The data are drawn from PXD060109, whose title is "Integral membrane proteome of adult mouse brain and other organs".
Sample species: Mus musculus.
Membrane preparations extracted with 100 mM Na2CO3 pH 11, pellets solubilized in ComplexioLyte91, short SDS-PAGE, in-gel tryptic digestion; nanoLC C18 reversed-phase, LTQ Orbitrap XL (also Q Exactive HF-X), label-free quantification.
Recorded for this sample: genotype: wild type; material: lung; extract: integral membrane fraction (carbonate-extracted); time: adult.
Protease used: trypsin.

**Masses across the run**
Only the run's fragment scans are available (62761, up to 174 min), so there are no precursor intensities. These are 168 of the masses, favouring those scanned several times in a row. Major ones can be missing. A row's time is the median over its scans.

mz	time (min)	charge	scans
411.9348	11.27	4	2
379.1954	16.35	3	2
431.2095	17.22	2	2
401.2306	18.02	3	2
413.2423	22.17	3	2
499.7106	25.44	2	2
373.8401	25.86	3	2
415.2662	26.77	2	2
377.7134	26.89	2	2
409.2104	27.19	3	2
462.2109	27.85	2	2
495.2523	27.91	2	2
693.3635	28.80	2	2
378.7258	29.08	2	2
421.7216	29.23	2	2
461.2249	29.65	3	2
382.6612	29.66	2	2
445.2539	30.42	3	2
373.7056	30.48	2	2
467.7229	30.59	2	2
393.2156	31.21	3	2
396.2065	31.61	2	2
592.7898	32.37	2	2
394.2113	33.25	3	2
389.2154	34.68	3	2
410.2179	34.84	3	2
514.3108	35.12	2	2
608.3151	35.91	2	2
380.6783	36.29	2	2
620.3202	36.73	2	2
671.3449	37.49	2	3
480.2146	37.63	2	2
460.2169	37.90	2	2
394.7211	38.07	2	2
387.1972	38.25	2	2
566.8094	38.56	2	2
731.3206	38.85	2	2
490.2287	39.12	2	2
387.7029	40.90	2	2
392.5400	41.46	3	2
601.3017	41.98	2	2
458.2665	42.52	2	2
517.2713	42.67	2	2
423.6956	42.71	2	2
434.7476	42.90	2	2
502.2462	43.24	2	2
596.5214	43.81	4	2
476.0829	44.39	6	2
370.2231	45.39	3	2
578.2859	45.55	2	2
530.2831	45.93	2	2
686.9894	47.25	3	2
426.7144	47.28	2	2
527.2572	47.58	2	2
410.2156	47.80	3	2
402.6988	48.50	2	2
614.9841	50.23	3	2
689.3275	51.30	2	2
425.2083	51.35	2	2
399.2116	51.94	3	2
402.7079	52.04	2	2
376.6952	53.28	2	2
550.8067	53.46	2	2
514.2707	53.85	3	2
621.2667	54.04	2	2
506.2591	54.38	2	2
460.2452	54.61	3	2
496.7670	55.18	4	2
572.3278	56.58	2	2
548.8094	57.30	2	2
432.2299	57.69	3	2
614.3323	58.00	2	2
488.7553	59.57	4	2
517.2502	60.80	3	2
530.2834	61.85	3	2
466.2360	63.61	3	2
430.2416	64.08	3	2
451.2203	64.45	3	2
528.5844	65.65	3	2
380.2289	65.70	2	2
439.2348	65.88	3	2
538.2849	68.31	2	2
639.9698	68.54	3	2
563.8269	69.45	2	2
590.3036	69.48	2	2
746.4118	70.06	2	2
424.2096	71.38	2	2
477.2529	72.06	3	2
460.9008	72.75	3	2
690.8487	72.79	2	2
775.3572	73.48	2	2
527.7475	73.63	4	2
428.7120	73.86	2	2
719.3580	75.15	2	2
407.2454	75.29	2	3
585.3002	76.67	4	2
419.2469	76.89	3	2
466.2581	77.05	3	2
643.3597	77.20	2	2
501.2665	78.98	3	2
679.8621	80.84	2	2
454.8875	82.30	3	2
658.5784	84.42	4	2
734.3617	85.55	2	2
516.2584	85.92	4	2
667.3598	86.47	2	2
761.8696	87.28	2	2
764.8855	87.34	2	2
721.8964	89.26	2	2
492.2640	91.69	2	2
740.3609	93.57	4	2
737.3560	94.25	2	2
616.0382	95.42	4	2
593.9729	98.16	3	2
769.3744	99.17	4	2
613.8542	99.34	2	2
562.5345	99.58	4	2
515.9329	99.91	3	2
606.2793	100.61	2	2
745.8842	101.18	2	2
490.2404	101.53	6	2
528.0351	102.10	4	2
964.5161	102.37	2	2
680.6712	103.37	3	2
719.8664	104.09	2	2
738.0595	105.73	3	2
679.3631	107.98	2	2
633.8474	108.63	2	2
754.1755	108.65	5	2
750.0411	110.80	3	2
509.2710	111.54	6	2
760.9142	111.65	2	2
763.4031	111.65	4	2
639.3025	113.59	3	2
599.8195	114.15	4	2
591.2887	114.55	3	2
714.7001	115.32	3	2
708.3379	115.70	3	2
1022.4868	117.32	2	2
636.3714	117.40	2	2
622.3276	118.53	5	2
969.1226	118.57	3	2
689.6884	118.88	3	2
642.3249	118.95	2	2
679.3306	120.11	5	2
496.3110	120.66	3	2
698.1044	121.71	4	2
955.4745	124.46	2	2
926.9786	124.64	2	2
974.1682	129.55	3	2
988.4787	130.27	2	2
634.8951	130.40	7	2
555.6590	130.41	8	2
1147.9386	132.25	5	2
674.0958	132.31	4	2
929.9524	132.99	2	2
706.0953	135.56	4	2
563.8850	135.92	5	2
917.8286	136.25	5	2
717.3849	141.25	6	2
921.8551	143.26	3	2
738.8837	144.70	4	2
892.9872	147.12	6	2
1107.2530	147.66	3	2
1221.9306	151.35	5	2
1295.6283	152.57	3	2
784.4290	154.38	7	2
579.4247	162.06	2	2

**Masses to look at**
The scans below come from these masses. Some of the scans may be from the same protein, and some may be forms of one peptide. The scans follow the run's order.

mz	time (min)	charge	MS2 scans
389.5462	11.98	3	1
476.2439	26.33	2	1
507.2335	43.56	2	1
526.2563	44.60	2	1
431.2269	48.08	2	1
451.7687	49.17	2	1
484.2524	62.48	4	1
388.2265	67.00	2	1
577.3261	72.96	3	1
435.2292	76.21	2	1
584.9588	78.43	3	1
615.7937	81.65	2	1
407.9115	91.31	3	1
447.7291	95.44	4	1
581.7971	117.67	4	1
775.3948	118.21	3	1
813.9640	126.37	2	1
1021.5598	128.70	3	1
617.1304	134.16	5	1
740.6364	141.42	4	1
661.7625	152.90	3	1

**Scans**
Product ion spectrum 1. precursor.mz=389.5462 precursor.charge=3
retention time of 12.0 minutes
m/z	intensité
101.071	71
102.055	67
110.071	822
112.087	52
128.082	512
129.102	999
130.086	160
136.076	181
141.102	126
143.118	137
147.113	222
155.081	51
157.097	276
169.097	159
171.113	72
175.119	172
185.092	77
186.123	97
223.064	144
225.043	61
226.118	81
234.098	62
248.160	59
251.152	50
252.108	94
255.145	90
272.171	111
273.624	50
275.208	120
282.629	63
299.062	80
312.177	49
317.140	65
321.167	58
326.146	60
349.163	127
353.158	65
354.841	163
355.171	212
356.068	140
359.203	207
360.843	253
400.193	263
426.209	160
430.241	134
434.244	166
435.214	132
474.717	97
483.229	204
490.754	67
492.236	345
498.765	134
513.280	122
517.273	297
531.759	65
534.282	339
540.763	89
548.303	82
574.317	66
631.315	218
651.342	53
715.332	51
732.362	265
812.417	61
Proposed peptide: VAEHRPQTTK
Posterior probability: 0.99
Not ruled out: none
Source protein: Anoctamin-1 (Ano1, Q8BHY3)
Ion assignments:
101.071 immonium Q
102.055 immonium E
110.071 immonium H
112.087 immonium R-NH3
129.102 y1-H2O
130.086 y1-NH3
143.118 a2
147.113 y1
171.113 b2
248.160 y2
434.244 y7^2
498.765 y8^2
534.282 y9^2
574.317 y5

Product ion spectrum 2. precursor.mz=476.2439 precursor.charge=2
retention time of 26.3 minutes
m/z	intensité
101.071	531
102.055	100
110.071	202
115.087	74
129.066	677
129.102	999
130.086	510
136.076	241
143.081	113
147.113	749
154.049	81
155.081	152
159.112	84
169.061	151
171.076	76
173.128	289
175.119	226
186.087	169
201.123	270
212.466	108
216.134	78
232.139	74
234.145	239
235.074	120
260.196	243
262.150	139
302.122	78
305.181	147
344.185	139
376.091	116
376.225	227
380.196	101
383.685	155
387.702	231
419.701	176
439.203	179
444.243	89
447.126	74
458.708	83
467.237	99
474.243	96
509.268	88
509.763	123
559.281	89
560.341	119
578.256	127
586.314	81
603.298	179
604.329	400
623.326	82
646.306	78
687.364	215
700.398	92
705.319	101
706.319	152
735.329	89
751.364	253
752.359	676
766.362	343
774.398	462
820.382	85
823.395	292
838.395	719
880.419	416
Proposed peptide: ISM[Oxidation]EVAASK
Posterior probability: 0.99
Not ruled out: none
Source protein: 1-acyl-sn-glycerol-3-phosphate acyltransferase gamma (Agpat3, Q9D517)
Ion assignments:
102.055 immonium E
129.102 y1-H2O
130.086 y1-NH3
147.113 y1
173.128 a2
201.123 b2
216.134 y2-H2O
234.145 y2
305.181 y3
387.702 y8-CH4SO^2
419.701 y8^2
444.243 precursor-CH4SO^2
467.237 precursor-H2O^2
586.314 y6-H2O
604.329 y6
687.364 y7-CH4SO
751.364 y7
774.398 y8-CH4SO
820.382 y8-H2O
838.395 y8

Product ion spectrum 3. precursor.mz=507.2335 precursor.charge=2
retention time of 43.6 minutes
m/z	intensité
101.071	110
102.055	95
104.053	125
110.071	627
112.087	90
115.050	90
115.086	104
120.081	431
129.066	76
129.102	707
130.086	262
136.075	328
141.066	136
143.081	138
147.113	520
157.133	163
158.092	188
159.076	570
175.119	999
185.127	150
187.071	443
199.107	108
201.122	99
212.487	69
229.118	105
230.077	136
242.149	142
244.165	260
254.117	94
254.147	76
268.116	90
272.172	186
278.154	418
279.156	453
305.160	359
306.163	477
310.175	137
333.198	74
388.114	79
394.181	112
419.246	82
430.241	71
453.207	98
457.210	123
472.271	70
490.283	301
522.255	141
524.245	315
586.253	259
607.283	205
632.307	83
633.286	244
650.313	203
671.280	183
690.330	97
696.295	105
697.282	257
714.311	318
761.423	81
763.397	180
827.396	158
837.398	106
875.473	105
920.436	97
Proposed peptide: DALQEM[Oxidation]YK
Posterior probability: 0.99
Not ruled out: none
Source protein: 1-acyl-sn-glycerol-3-phosphate acyltransferase gamma (Agpat3, Q9D517)
Ion assignments:
101.071 immonium Q
102.055 immonium E
104.053 immonium M
129.102 y1-H2O
130.086 y1-NH3
136.075 immonium Y
147.113 y1
159.076 a2
187.071 b2
310.175 y2
457.210 y3
522.255 y4-CH4SO
586.253 y4
650.313 y5-CH4SO
696.295 y5-H2O
697.282 y5-NH3
714.311 y5
763.397 y6-CH4SO
827.396 y6

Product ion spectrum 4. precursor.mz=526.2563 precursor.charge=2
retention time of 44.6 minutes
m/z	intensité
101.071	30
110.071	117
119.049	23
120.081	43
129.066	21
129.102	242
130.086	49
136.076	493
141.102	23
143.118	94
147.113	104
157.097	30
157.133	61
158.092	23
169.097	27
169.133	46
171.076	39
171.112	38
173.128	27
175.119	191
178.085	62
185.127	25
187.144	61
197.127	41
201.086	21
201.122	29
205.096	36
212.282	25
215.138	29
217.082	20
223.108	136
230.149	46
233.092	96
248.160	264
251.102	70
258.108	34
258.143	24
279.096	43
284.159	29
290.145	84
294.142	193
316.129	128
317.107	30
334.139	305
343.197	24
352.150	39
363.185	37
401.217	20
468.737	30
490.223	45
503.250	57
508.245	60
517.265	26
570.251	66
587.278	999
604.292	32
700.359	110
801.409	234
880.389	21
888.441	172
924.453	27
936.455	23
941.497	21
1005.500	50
Proposed peptide: YSTLPAEDR
Posterior probability: 0.99
Not ruled out: none
Source protein: Anoctamin-1 (Ano1, Q8BHY3)
Ion assignments:
136.076 immonium Y
141.102 int(PA-CO)
158.092 y1-NH3
169.097 int(PA)
175.119 y1
187.144 int(TL-CO)
197.127 int(TL-H2O)
201.086 int(AE)
215.138 int(TL)
223.108 a2
233.092 b2-H2O
251.102 b2
290.145 y2
294.142 y5^2
334.139 b3-H2O
352.150 b3
490.223 y4
570.251 y5-NH3
587.278 y5
700.359 y6
801.409 y7
888.441 y8

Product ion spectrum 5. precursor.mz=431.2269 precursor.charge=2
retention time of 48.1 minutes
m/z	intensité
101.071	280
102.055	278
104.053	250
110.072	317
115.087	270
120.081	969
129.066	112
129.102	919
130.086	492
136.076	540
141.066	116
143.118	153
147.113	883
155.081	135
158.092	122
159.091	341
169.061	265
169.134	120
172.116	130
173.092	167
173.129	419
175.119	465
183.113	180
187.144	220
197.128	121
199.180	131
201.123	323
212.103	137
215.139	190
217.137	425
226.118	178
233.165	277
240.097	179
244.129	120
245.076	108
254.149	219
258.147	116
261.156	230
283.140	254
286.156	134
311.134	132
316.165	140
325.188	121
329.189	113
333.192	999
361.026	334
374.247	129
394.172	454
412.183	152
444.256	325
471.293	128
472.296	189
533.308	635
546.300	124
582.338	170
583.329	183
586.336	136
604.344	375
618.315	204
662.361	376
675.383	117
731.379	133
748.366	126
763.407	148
Proposed peptide: EGAATVWK
Posterior probability: 0.99
Not ruled out: none
Source protein: Sodium-dependent noradrenaline transporter (Slc6a2, O55192)
Ion assignments:
102.055 a1
129.102 y1-H2O
130.086 y1-NH3
147.113 y1
159.091 immonium W
169.061 b2-H2O
226.118 int(AAT-H2O)
240.097 b3-H2O
244.129 int(AAT)
311.134 b4-H2O
316.165 y2-NH3
329.189 y6-H2O^2
333.192 y2
412.183 b5-H2O
533.308 y4
586.336 y5-H2O
604.344 y5
675.383 y6

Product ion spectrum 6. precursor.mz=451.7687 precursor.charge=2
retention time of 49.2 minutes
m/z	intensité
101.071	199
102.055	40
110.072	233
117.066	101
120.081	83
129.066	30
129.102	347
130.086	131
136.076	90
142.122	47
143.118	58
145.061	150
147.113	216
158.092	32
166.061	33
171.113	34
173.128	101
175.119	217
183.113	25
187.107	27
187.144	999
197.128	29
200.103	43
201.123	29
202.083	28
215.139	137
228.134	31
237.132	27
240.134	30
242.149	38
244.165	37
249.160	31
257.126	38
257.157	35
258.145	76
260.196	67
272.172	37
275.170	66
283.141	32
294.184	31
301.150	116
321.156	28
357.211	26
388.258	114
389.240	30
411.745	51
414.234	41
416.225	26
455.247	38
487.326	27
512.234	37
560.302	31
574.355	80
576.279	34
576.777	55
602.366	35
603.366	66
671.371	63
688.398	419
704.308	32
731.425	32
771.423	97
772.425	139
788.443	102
Proposed peptide: TINSVLQK
Posterior probability: 0.99
Not ruled out: none
Source protein: Anoctamin-1 (Ano1, Q8BHY3)
Ion assignments:
101.071 immonium Q
129.102 y1-H2O
130.086 y1-NH3
147.113 y1
187.107 int(SV)
187.144 a2
197.128 b2-H2O
202.083 int(NS)
215.139 b2
228.134 int(IN)
242.149 int(LQ)
244.165 y4^2
258.145 y2-NH3
275.170 y2
283.141 int(NSV-H2O)
301.150 int(NSV)
388.258 y3
414.234 int(INSV)
487.326 y4
574.355 y5
671.371 y6-NH3
688.398 y6

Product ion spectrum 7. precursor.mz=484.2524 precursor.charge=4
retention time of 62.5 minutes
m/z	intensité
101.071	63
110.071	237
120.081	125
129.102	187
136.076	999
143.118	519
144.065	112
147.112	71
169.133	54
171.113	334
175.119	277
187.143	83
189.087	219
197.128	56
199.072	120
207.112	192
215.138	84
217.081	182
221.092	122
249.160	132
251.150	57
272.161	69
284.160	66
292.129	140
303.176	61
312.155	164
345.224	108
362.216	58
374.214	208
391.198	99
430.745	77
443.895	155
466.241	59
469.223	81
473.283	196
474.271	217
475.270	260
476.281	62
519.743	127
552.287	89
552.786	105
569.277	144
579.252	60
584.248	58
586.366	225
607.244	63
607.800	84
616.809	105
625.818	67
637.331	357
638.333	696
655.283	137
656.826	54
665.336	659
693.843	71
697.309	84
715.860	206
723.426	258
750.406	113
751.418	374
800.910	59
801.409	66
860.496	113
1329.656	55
Proposed peptide: VAYGITPENEHHLVAQR
Posterior probability: 0.99
Not ruled out: none
Source protein: Sodium-dependent noradrenaline transporter (Slc6a2, O55192)
Ion assignments:
101.071 immonium Q
110.071 immonium H
136.076 immonium Y
143.118 a2
171.113 b2
175.119 y1
187.143 int(IT-CO)
197.128 int(IT-H2O)
215.138 int(IT)
221.092 int(YG)
251.150 int(HL)
272.161 int(GIT)
292.129 int(AYG)
303.176 y2
362.216 y6^2
374.214 y3
391.198 b4
430.745 y7^2
443.895 y11^3
473.283 y4
552.287 y9^2
552.786 y9^2 13C
586.366 y5
607.244 int(PENEH)
607.800 y10-H2O^2
616.809 y10^2
656.826 y11-NH3^2
665.336 y11^2
715.860 y12^2
723.426 y6
800.910 y14^2
801.409 y14^2 13C
1329.656 y11

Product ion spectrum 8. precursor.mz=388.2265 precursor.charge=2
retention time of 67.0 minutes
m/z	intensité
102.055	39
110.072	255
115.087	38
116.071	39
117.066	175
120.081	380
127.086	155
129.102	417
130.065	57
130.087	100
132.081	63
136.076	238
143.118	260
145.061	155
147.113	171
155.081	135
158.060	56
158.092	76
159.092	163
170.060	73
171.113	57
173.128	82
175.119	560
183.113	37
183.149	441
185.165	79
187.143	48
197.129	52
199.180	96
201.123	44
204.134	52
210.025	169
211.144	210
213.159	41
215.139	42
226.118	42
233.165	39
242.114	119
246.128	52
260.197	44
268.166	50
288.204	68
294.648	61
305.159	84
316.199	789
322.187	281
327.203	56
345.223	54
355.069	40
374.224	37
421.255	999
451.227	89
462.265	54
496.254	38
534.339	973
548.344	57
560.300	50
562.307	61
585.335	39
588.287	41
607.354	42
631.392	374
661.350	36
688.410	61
Proposed peptide: SGPLVFR
Posterior probability: 0.99
Not ruled out: none
Source protein: Transmembrane protein 87B (Tmem87b, Q8BKU8)
Ion assignments:
117.066 a2
120.081 immonium F
127.086 int(GP-CO)
145.061 b2
155.081 int(GP)
158.092 y1-NH3
175.119 y1
183.149 int(PL-CO)
185.165 int(LV-CO)
211.144 int(PL)
213.159 int(LV)
242.114 b3
268.166 int(GPL)
305.159 y2-NH3
316.199 y5^2
322.187 y2
421.255 y3
534.339 y4
631.392 y5
688.410 y6

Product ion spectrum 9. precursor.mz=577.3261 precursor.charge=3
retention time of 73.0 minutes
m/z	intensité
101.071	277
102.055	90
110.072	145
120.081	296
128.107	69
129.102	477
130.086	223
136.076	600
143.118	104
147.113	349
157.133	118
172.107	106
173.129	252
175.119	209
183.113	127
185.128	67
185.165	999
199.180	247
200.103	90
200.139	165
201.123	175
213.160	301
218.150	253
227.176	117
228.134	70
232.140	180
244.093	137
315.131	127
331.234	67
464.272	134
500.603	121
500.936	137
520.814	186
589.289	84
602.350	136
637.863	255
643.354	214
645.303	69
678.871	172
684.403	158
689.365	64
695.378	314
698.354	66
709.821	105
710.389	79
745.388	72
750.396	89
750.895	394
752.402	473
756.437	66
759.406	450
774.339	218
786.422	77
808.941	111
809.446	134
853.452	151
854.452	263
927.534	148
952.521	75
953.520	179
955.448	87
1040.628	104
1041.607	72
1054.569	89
Proposed peptide: LVQDAYLSRPGQALAK
Posterior probability: 0.99
Not ruled out: none
Source protein: Plexin-A1 (Plxna1, P70206)
Ion assignments:
101.071 immonium Q
129.102 y1-H2O
130.086 y1-NH3
136.076 immonium Y
147.113 y1
157.133 int(AL-CO)
172.107 int(QA-CO)
185.128 int(AL)
185.165 a2
200.103 int(QA)
200.139 y2-H2O
201.123 y2-NH3
213.160 b2
218.150 y2
228.134 int(VQ)
244.093 int(QD)
315.131 int(QDA)
331.234 y3
464.272 y9^2
520.814 y10^2
602.350 y11^2
637.863 y12^2
684.403 y7
695.378 y13^2
750.396 y14-H2O^2
750.895 y14-NH3^2
759.406 y14^2
808.941 y15^2
809.446 y15^2 13C
927.534 y9
1040.628 y10

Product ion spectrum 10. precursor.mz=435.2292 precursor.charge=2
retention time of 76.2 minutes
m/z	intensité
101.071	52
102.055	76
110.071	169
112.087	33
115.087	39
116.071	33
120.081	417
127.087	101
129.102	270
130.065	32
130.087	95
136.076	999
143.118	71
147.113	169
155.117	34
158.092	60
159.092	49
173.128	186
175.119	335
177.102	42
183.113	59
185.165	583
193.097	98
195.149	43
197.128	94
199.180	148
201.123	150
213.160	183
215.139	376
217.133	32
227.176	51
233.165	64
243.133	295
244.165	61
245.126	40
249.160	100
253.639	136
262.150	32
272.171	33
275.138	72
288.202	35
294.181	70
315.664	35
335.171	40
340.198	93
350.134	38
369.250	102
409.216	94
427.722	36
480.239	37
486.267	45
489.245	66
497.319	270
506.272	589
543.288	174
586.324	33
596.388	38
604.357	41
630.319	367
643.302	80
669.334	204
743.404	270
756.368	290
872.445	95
Proposed peptide: LSYPFSR
Posterior probability: 0.99
Not ruled out: none
Source protein: Anoctamin-1 (Ano1, Q8BHY3) (or a close relative)
Ion assignments:
112.087 immonium R-NH3
120.081 immonium F
136.076 immonium Y
158.092 y1-NH3
173.128 a2
175.119 y1
183.113 b2-H2O
201.123 b2
245.126 y2-NH3
253.639 y4^2
262.150 y2
335.171 y5^2
409.216 y3
489.245 y4-NH3
506.272 y4
669.334 y5
756.368 y6

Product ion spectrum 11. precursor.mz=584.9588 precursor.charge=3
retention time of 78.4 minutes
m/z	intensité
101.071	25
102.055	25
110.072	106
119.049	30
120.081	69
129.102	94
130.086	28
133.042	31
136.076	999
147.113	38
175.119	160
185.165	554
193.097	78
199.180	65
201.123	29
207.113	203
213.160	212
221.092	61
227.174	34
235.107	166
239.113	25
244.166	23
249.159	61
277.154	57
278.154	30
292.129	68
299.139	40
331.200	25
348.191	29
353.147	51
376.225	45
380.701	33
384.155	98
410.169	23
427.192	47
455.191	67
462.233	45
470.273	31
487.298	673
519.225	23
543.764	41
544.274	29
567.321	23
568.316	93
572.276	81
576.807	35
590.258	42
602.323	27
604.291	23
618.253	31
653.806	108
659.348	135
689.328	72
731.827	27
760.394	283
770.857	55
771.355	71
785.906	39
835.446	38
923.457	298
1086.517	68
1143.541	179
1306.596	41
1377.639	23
Proposed peptide: VLYAYGYYTGDPSKR
Posterior probability: 0.99
Not ruled out: none
Source protein: Glutathione S-transferase 3, mitochondrial (Mgst3, Q9CPU4)
Ion assignments:
136.076 immonium Y
175.119 y1
185.165 a2
193.097 int(YG-CO)
207.113 int(YA-CO)
213.160 b2
221.092 int(YG)
235.107 int(YA)
249.159 int(LY-CO)
277.154 int(LY)
292.129 int(AYG)
348.191 int(LYA)
376.225 b3
380.701 y7^2
384.155 int(YGY)
455.191 int(YAYG)
462.233 y8^2
470.273 y4-NH3
487.298 y4
543.764 y9^2
572.276 y10^2
602.323 y5
653.806 y11^2
659.348 y6
689.328 y12^2
760.394 y7
770.857 y13^2
771.355 y13^2 13C
923.457 y8
1086.517 y9
1143.541 y10
1306.596 y11
1377.639 y12

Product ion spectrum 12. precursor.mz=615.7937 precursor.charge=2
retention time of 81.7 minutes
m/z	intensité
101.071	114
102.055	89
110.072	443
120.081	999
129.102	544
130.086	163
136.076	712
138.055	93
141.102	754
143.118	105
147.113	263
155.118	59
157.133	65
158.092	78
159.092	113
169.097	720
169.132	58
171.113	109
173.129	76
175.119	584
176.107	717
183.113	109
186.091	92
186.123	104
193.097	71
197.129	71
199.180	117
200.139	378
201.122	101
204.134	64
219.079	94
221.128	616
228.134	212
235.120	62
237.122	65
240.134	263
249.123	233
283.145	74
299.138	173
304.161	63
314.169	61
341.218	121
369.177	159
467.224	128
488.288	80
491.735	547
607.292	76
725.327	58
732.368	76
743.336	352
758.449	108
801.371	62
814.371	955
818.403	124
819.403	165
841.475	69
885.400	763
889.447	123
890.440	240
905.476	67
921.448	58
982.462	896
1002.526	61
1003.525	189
Proposed peptide: FTPAAEFYER
Posterior probability: 0.99
Not ruled out: none
Source protein: Sodium-dependent noradrenaline transporter (Slc6a2, O55192)
Ion assignments:
102.055 immonium E
120.081 immonium F
136.076 immonium Y
141.102 int(PA-CO)
158.092 y1-NH3
169.097 int(PA)
175.119 y1
221.128 a2
240.134 int(PAA)
249.123 b2
304.161 y2
369.177 int(PAAE)
467.224 y3
491.735 y8^2
725.327 y5-H2O
743.336 y5
814.371 y6
982.462 y8

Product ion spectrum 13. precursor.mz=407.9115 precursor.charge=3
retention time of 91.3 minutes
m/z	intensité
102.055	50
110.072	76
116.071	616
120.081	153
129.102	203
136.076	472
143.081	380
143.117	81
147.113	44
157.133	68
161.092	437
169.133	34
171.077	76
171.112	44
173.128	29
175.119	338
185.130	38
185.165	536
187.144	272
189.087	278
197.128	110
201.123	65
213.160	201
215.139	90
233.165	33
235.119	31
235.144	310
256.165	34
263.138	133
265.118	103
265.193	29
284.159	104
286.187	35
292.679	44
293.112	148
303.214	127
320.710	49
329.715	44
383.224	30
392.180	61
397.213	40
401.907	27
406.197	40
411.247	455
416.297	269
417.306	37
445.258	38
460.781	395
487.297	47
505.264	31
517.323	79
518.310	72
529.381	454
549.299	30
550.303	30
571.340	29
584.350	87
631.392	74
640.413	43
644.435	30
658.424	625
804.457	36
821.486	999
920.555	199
Proposed peptide: STIVYEILKR
Posterior probability: 0.99
Not ruled out: none
Source protein: Anoctamin-1 (Ano1, Q8BHY3)
Ion assignments:
102.055 immonium E
136.076 immonium Y
161.092 a2
171.077 b2-H2O
175.119 y1
185.165 int(IV-CO)
187.144 int(TI-CO)
189.087 b2
197.128 int(TI-H2O)
213.160 int(IV)
215.139 int(TI)
235.144 int(VY-CO)
263.138 int(VY)
265.118 int(YE-CO)
265.193 y4^2
284.159 b3-H2O
286.187 y2-NH3
293.112 int(YE)
303.214 y2
320.710 y5-H2O^2
329.715 y5^2
383.224 b4-H2O
392.180 int(VYE)
401.907 precursor-H2O^3
406.197 int(YEI)
411.247 y6^2
416.297 y3
460.781 y7^2
505.264 int(IVYE)
517.323 y8^2
529.381 y4
640.413 y5-H2O
658.424 y5
804.457 y6-NH3
821.486 y6
920.555 y7

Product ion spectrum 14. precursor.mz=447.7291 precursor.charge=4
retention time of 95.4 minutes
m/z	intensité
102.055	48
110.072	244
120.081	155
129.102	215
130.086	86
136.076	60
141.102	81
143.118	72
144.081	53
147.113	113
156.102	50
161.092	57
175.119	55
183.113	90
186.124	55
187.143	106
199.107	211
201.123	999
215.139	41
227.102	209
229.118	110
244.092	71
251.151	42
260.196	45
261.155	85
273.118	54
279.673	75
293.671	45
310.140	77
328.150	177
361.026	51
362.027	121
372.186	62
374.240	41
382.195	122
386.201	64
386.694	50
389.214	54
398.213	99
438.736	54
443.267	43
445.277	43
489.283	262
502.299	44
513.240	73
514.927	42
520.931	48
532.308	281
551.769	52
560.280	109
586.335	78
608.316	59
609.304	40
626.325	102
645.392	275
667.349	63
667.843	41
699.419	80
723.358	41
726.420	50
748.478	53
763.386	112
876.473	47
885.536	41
Proposed peptide: DLPETLNELHLDHNK
Posterior probability: 0.99
Not ruled out: none
Source protein: Biglycan (Bgn, P28653)
Ion assignments:
102.055 immonium E
110.072 immonium H
129.102 y1-H2O
130.086 y1-NH3
147.113 y1
201.123 a2
229.118 b2
261.155 y2
310.140 int(PET-H2O)
328.150 int(PET)
382.195 y6^2
398.213 y3
438.736 y7^2
513.240 y4
551.769 y9-NH3^2
560.280 y9^2
608.316 y5-H2O
609.304 y5-NH3
626.325 y5
667.349 y11^2
723.358 y12-NH3^2
763.386 y6
876.473 y7
Likely also present: NVKFPILSANIK/3 at m/z 448.61, with y2 260.196, y3 374.240, y4 445.277, b4 489.283, y5 532.308, b5 586.335, y6 645.392, b6 699.419

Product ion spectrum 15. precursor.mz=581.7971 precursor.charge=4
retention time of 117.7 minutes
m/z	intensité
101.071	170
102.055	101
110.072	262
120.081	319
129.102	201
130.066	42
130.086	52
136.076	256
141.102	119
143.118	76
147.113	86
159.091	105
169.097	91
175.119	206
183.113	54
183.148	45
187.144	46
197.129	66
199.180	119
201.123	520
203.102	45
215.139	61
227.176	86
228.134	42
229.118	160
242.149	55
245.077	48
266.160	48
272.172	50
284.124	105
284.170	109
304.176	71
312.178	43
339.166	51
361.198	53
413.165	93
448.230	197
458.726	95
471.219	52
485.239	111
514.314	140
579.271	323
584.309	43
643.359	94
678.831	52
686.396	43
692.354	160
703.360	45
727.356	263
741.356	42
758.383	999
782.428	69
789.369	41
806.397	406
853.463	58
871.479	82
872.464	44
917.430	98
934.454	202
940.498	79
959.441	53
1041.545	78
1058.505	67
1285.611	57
Proposed peptide: RFPLEDIPADETSAAQWLHK
Posterior probability: 0.99
Not ruled out: none
Source protein: 1-acyl-sn-glycerol-3-phosphate acyltransferase gamma (Agpat3, Q9D517)
Ion assignments:
101.071 immonium Q
102.055 immonium E
110.072 immonium H
120.081 immonium F
129.102 y1-H2O
130.086 y1-NH3
147.113 y1
159.091 immonium W
266.160 y2-H2O
284.124 int(PAD)
284.170 y2
304.176 b2
413.165 int(PADE)
485.239 y13^3
514.314 b4
643.359 b5
678.831 y12^2
727.356 y13^2
741.356 b6-NH3
758.383 b6
782.428 y6
853.463 y7
940.498 y8
1041.545 y9
1285.611 y11
Likely also present: DLQNLMSWR/2 at m/z 581.79, with y1 175.119, b2 229.118, y2 361.198, y3 448.230, b4 471.219, y4 579.271, y5 692.354, y6 806.397, y7 934.454

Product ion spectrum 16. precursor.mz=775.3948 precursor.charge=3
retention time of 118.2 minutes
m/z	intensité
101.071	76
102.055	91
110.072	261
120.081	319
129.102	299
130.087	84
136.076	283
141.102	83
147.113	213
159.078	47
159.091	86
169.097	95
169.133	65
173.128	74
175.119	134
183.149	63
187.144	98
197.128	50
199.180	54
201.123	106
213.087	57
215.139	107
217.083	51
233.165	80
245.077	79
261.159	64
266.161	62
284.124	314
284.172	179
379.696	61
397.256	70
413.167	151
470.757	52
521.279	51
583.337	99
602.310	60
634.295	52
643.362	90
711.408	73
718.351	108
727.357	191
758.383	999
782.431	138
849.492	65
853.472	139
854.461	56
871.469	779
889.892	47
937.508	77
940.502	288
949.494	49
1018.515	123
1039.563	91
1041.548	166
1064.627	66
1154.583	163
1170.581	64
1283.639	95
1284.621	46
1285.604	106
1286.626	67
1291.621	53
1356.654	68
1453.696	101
The same neutral mass as scan 15, at another charge. Recurring here: that scan's y1, y2, y6, y7, y8, y9, y11 and y13^2.
Proposed peptide: RFPLEDIPADETSAAQWLHK
Posterior probability: 0.99
Not ruled out: none
Source protein: 1-acyl-sn-glycerol-3-phosphate acyltransferase gamma (Agpat3, Q9D517)
Ion assignments:
101.071 immonium Q
102.055 immonium E
110.072 immonium H
120.081 immonium F
129.102 y1-H2O
130.087 y1-NH3
141.102 int(PA-CO)
147.113 y1
159.078 int(SA)
159.091 immonium W
169.097 int(PA)
217.083 int(ED-CO)
245.077 int(ED)
266.161 y2-H2O
284.124 int(PAD)
284.172 y2
379.696 b6^2
397.256 y3
413.167 int(PADE)
470.757 y8^2
521.279 y9^2
583.337 y4
643.362 b5
718.351 y13-H2O^2
727.357 y13^2
758.383 b6
782.431 y6
853.472 y7
871.469 b7
940.502 y8
1039.563 b9
1041.548 y9
1154.583 b10
1170.581 y10
1283.639 b11
1285.604 y11
1356.654 y12
1453.696 y13

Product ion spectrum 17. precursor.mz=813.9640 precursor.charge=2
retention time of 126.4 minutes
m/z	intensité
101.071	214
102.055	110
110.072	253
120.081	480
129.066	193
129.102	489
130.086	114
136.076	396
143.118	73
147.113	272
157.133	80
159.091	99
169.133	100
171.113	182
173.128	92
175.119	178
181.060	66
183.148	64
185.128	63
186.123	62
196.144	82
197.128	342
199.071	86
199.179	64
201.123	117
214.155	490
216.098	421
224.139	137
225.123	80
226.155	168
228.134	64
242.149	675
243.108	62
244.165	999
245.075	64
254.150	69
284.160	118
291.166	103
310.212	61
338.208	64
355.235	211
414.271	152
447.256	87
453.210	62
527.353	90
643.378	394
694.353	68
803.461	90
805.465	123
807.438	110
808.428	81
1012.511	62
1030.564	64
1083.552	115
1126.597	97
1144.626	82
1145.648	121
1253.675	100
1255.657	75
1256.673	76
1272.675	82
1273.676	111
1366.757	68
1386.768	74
Proposed peptide: QLIQNNLFEIGIPK
Posterior probability: 0.99
Not ruled out: none
Source protein: Anoctamin-1 (Ano1, Q8BHY3)
Ion assignments:
101.071 a1
102.055 immonium E
120.081 immonium F
129.102 y1-H2O
130.086 y1-NH3
143.118 int(IG-CO)
147.113 y1
171.113 int(IG)
214.155 a2
224.139 b2-H2O
225.123 b2-NH3
226.155 y2-H2O
228.134 int(NL)
242.149 b2
243.108 int(QN)
244.165 y2
338.208 b3-NH3
355.235 b3
414.271 y4
527.353 y5
694.353 b6-NH3
803.461 y7
807.438 b7-NH3
1083.552 b9-NH3
1144.626 y10
1255.657 y11-NH3

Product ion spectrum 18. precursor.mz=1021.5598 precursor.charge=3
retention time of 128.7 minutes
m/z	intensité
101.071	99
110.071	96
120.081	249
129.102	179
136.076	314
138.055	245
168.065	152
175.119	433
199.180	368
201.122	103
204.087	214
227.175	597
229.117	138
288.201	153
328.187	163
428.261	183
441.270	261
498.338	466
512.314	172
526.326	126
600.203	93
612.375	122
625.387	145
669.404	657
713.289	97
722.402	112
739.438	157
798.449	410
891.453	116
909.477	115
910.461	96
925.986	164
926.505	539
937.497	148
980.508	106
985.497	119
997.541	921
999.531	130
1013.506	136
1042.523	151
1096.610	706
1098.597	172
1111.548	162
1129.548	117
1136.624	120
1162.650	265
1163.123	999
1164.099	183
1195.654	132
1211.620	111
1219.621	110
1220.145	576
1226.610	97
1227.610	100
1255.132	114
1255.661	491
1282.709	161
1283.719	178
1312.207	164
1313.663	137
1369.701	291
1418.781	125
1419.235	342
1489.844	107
Proposed peptide: ILVDLANPSGRPALAYESVVAQEGNPILR
Posterior probability: 0.99
Not ruled out: none
Source protein: Plexin-A1 (Plxna1, P70206)
Ion assignments:
101.071 immonium Q
136.076 immonium Y
175.119 y1
199.180 a2
201.122 int(DL-CO)
227.175 b2
229.117 int(DL)
288.201 y2
328.187 int(LVD)
441.270 b4
498.338 y4
612.375 y5
625.387 b6
669.404 y6
722.402 b7-NH3
739.438 b7
798.449 y7
909.477 y8-NH3
925.986 b18-NH3^2
926.505 y8
980.508 y9-NH3
997.541 y9
1096.610 y10
1282.709 y12
1283.719 y12 13C

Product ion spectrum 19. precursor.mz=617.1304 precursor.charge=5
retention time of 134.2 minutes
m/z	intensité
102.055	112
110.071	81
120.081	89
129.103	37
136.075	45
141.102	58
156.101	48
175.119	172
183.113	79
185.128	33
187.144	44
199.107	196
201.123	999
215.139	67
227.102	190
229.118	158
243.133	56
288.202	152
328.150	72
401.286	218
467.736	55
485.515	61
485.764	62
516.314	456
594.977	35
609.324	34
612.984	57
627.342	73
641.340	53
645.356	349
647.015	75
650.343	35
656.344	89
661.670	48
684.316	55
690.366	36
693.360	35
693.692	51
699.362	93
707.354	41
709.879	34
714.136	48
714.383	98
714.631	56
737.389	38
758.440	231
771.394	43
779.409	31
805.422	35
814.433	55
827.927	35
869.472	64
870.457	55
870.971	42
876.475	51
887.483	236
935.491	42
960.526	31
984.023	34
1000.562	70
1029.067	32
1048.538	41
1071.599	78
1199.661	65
Proposed peptide: DLPETLNELHLDHNKIQAIELEDLLR
Posterior probability: 0.99
Not ruled out: none
Source protein: Biglycan (Bgn, P28653)
Ion assignments:
102.055 immonium E
110.071 immonium H
175.119 y1
185.128 int(AI)
187.144 int(TL-CO)
199.107 int(PE-CO)
201.123 a2
215.139 int(TL)
227.102 int(PE)
229.118 b2
243.133 int(EL)
288.202 y2
328.150 int(PET)
401.286 y3
516.314 y4
627.342 y5-H2O
645.356 y5
684.316 int(PETLNE)
758.440 y6
869.472 y7-H2O
870.457 y7-NH3
876.475 y22^3
887.483 y7
960.526 y16^2
1000.562 y8
1029.067 y17^2
1071.599 y9
1199.661 y10

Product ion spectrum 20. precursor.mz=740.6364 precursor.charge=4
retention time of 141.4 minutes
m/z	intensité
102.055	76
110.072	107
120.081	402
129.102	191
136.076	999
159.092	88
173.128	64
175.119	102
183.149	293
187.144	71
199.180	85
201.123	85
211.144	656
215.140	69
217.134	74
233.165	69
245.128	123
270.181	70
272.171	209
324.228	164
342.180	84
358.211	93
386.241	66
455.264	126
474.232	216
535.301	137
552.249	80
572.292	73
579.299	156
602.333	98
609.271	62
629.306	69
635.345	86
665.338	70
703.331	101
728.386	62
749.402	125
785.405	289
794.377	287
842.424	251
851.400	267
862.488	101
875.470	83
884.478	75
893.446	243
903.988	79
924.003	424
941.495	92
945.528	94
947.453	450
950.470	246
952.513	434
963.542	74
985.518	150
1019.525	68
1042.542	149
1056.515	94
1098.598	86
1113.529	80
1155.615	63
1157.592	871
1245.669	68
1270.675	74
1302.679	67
Proposed peptide: none found

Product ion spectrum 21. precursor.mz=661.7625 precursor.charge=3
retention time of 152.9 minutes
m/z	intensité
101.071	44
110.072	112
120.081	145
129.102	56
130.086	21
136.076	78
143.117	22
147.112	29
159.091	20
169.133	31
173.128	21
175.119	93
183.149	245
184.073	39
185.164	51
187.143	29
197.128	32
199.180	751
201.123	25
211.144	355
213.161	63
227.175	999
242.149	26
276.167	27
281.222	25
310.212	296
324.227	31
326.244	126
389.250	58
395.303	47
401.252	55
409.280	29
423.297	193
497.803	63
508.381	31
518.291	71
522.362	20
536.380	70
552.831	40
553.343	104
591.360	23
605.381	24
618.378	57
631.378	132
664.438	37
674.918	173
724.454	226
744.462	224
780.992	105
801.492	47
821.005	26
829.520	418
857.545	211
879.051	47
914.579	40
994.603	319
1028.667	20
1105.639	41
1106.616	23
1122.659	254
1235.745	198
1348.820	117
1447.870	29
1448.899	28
Proposed peptide: LLVPLVLLQHLLLELTR
Posterior probability: 0.99
Not ruled out: none
Source protein: Bcl-2-like protein 13 (Bcl2l13, P59017)
Ion assignments:
101.071 immonium Q
110.072 immonium H
169.133 int(VP-CO)
175.119 y1
183.149 int(PL-CO)
185.164 int(LV-CO)
197.128 int(VP)
199.180 a2
211.144 int(PL)
213.161 int(LV)
227.175 b2
242.149 int(LQ)
276.167 y2
310.212 int(LVP)
326.244 b3
389.250 y3
395.303 a4
409.280 int(VPLV)
423.297 b4
497.803 y8^2
508.381 a5
518.291 y4
536.380 b5
552.831 y9-H2O^2
618.378 y10^2
631.378 y5
664.438 int(PLVLLQ)
674.918 y11^2
724.454 y12^2
744.462 y6
780.992 y13^2
821.005 y14-NH3^2
829.520 y14^2
857.545 y7
879.051 y15^2
994.603 y8
1105.639 y9-NH3
1122.659 y9
1235.745 y10
1348.820 y11

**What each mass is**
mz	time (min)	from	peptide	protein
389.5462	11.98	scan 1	VAEHRPQTTK	Ano1
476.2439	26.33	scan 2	ISM[Oxidation]EVAASK	Agpat3
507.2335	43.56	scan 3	DALQEM[Oxidation]YK	Agpat3
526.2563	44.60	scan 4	YSTLPAEDR	Ano1
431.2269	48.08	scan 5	EGAATVWK	Slc6a2
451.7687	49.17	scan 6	TINSVLQK	Ano1
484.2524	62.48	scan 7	VAYGITPENEHHLVAQR	Slc6a2
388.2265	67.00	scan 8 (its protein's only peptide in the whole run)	SGPLVFR	Tmem87b (rests on one peptide)
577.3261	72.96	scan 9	LVQDAYLSRPGQALAK	Plxna1
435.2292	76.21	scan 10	LSYPFSR	Ano1 (or a close relative)
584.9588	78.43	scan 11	VLYAYGYYTGDPSKR	Mgst3
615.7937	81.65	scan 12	FTPAAEFYER	Slc6a2
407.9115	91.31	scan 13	STIVYEILKR	Ano1
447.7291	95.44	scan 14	DLPETLNELHLDHNK	Bgn
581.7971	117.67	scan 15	RFPLEDIPADETSAAQWLHK	Agpat3
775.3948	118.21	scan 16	RFPLEDIPADETSAAQWLHK	Agpat3
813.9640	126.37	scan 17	QLIQNNLFEIGIPK	Ano1
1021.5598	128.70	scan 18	ILVDLANPSGRPALAYESVVAQEGNPILR	Plxna1
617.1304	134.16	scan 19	DLPETLNELHLDHNKIQAIELEDLLR	Bgn
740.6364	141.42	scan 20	unknown	-
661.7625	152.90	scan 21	LLVPLVLLQHLLLELTR	Bcl2l13

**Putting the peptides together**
- Scans 1, 4, 6, 10, 13 and 17: 6 peptides of Anoctamin-1 (Ano1, Q8BHY3). These scans cover residues 7-15, 193-200, 209-218, 220-226, 247-256 and 646-659 of its 960 residues. 1 of the peptides could also come from a close relative.
- Scans 2, 3, 15 and 16: 3 peptides of 1-acyl-sn-glycerol-3-phosphate acyltransferase gamma (Agpat3, Q9D517). These scans cover residues 187-195, 257-276 and 282-289 of its 376 residues.
- Scans 5, 7 and 12: 3 peptides of Sodium-dependent noradrenaline transporter (Slc6a2, O55192). These scans cover residues 122-129, 207-216 and 588-604 of its 617 residues.
- Scans 9 and 18: 2 peptides of Plexin-A1 (Plxna1, P70206). These scans cover residues 309-324 and 458-486 of its 1894 residues.
- Scans 14 and 19: 2 peptides of Biglycan (Bgn, P28653). These scans cover residues 227-252 of its 369 residues.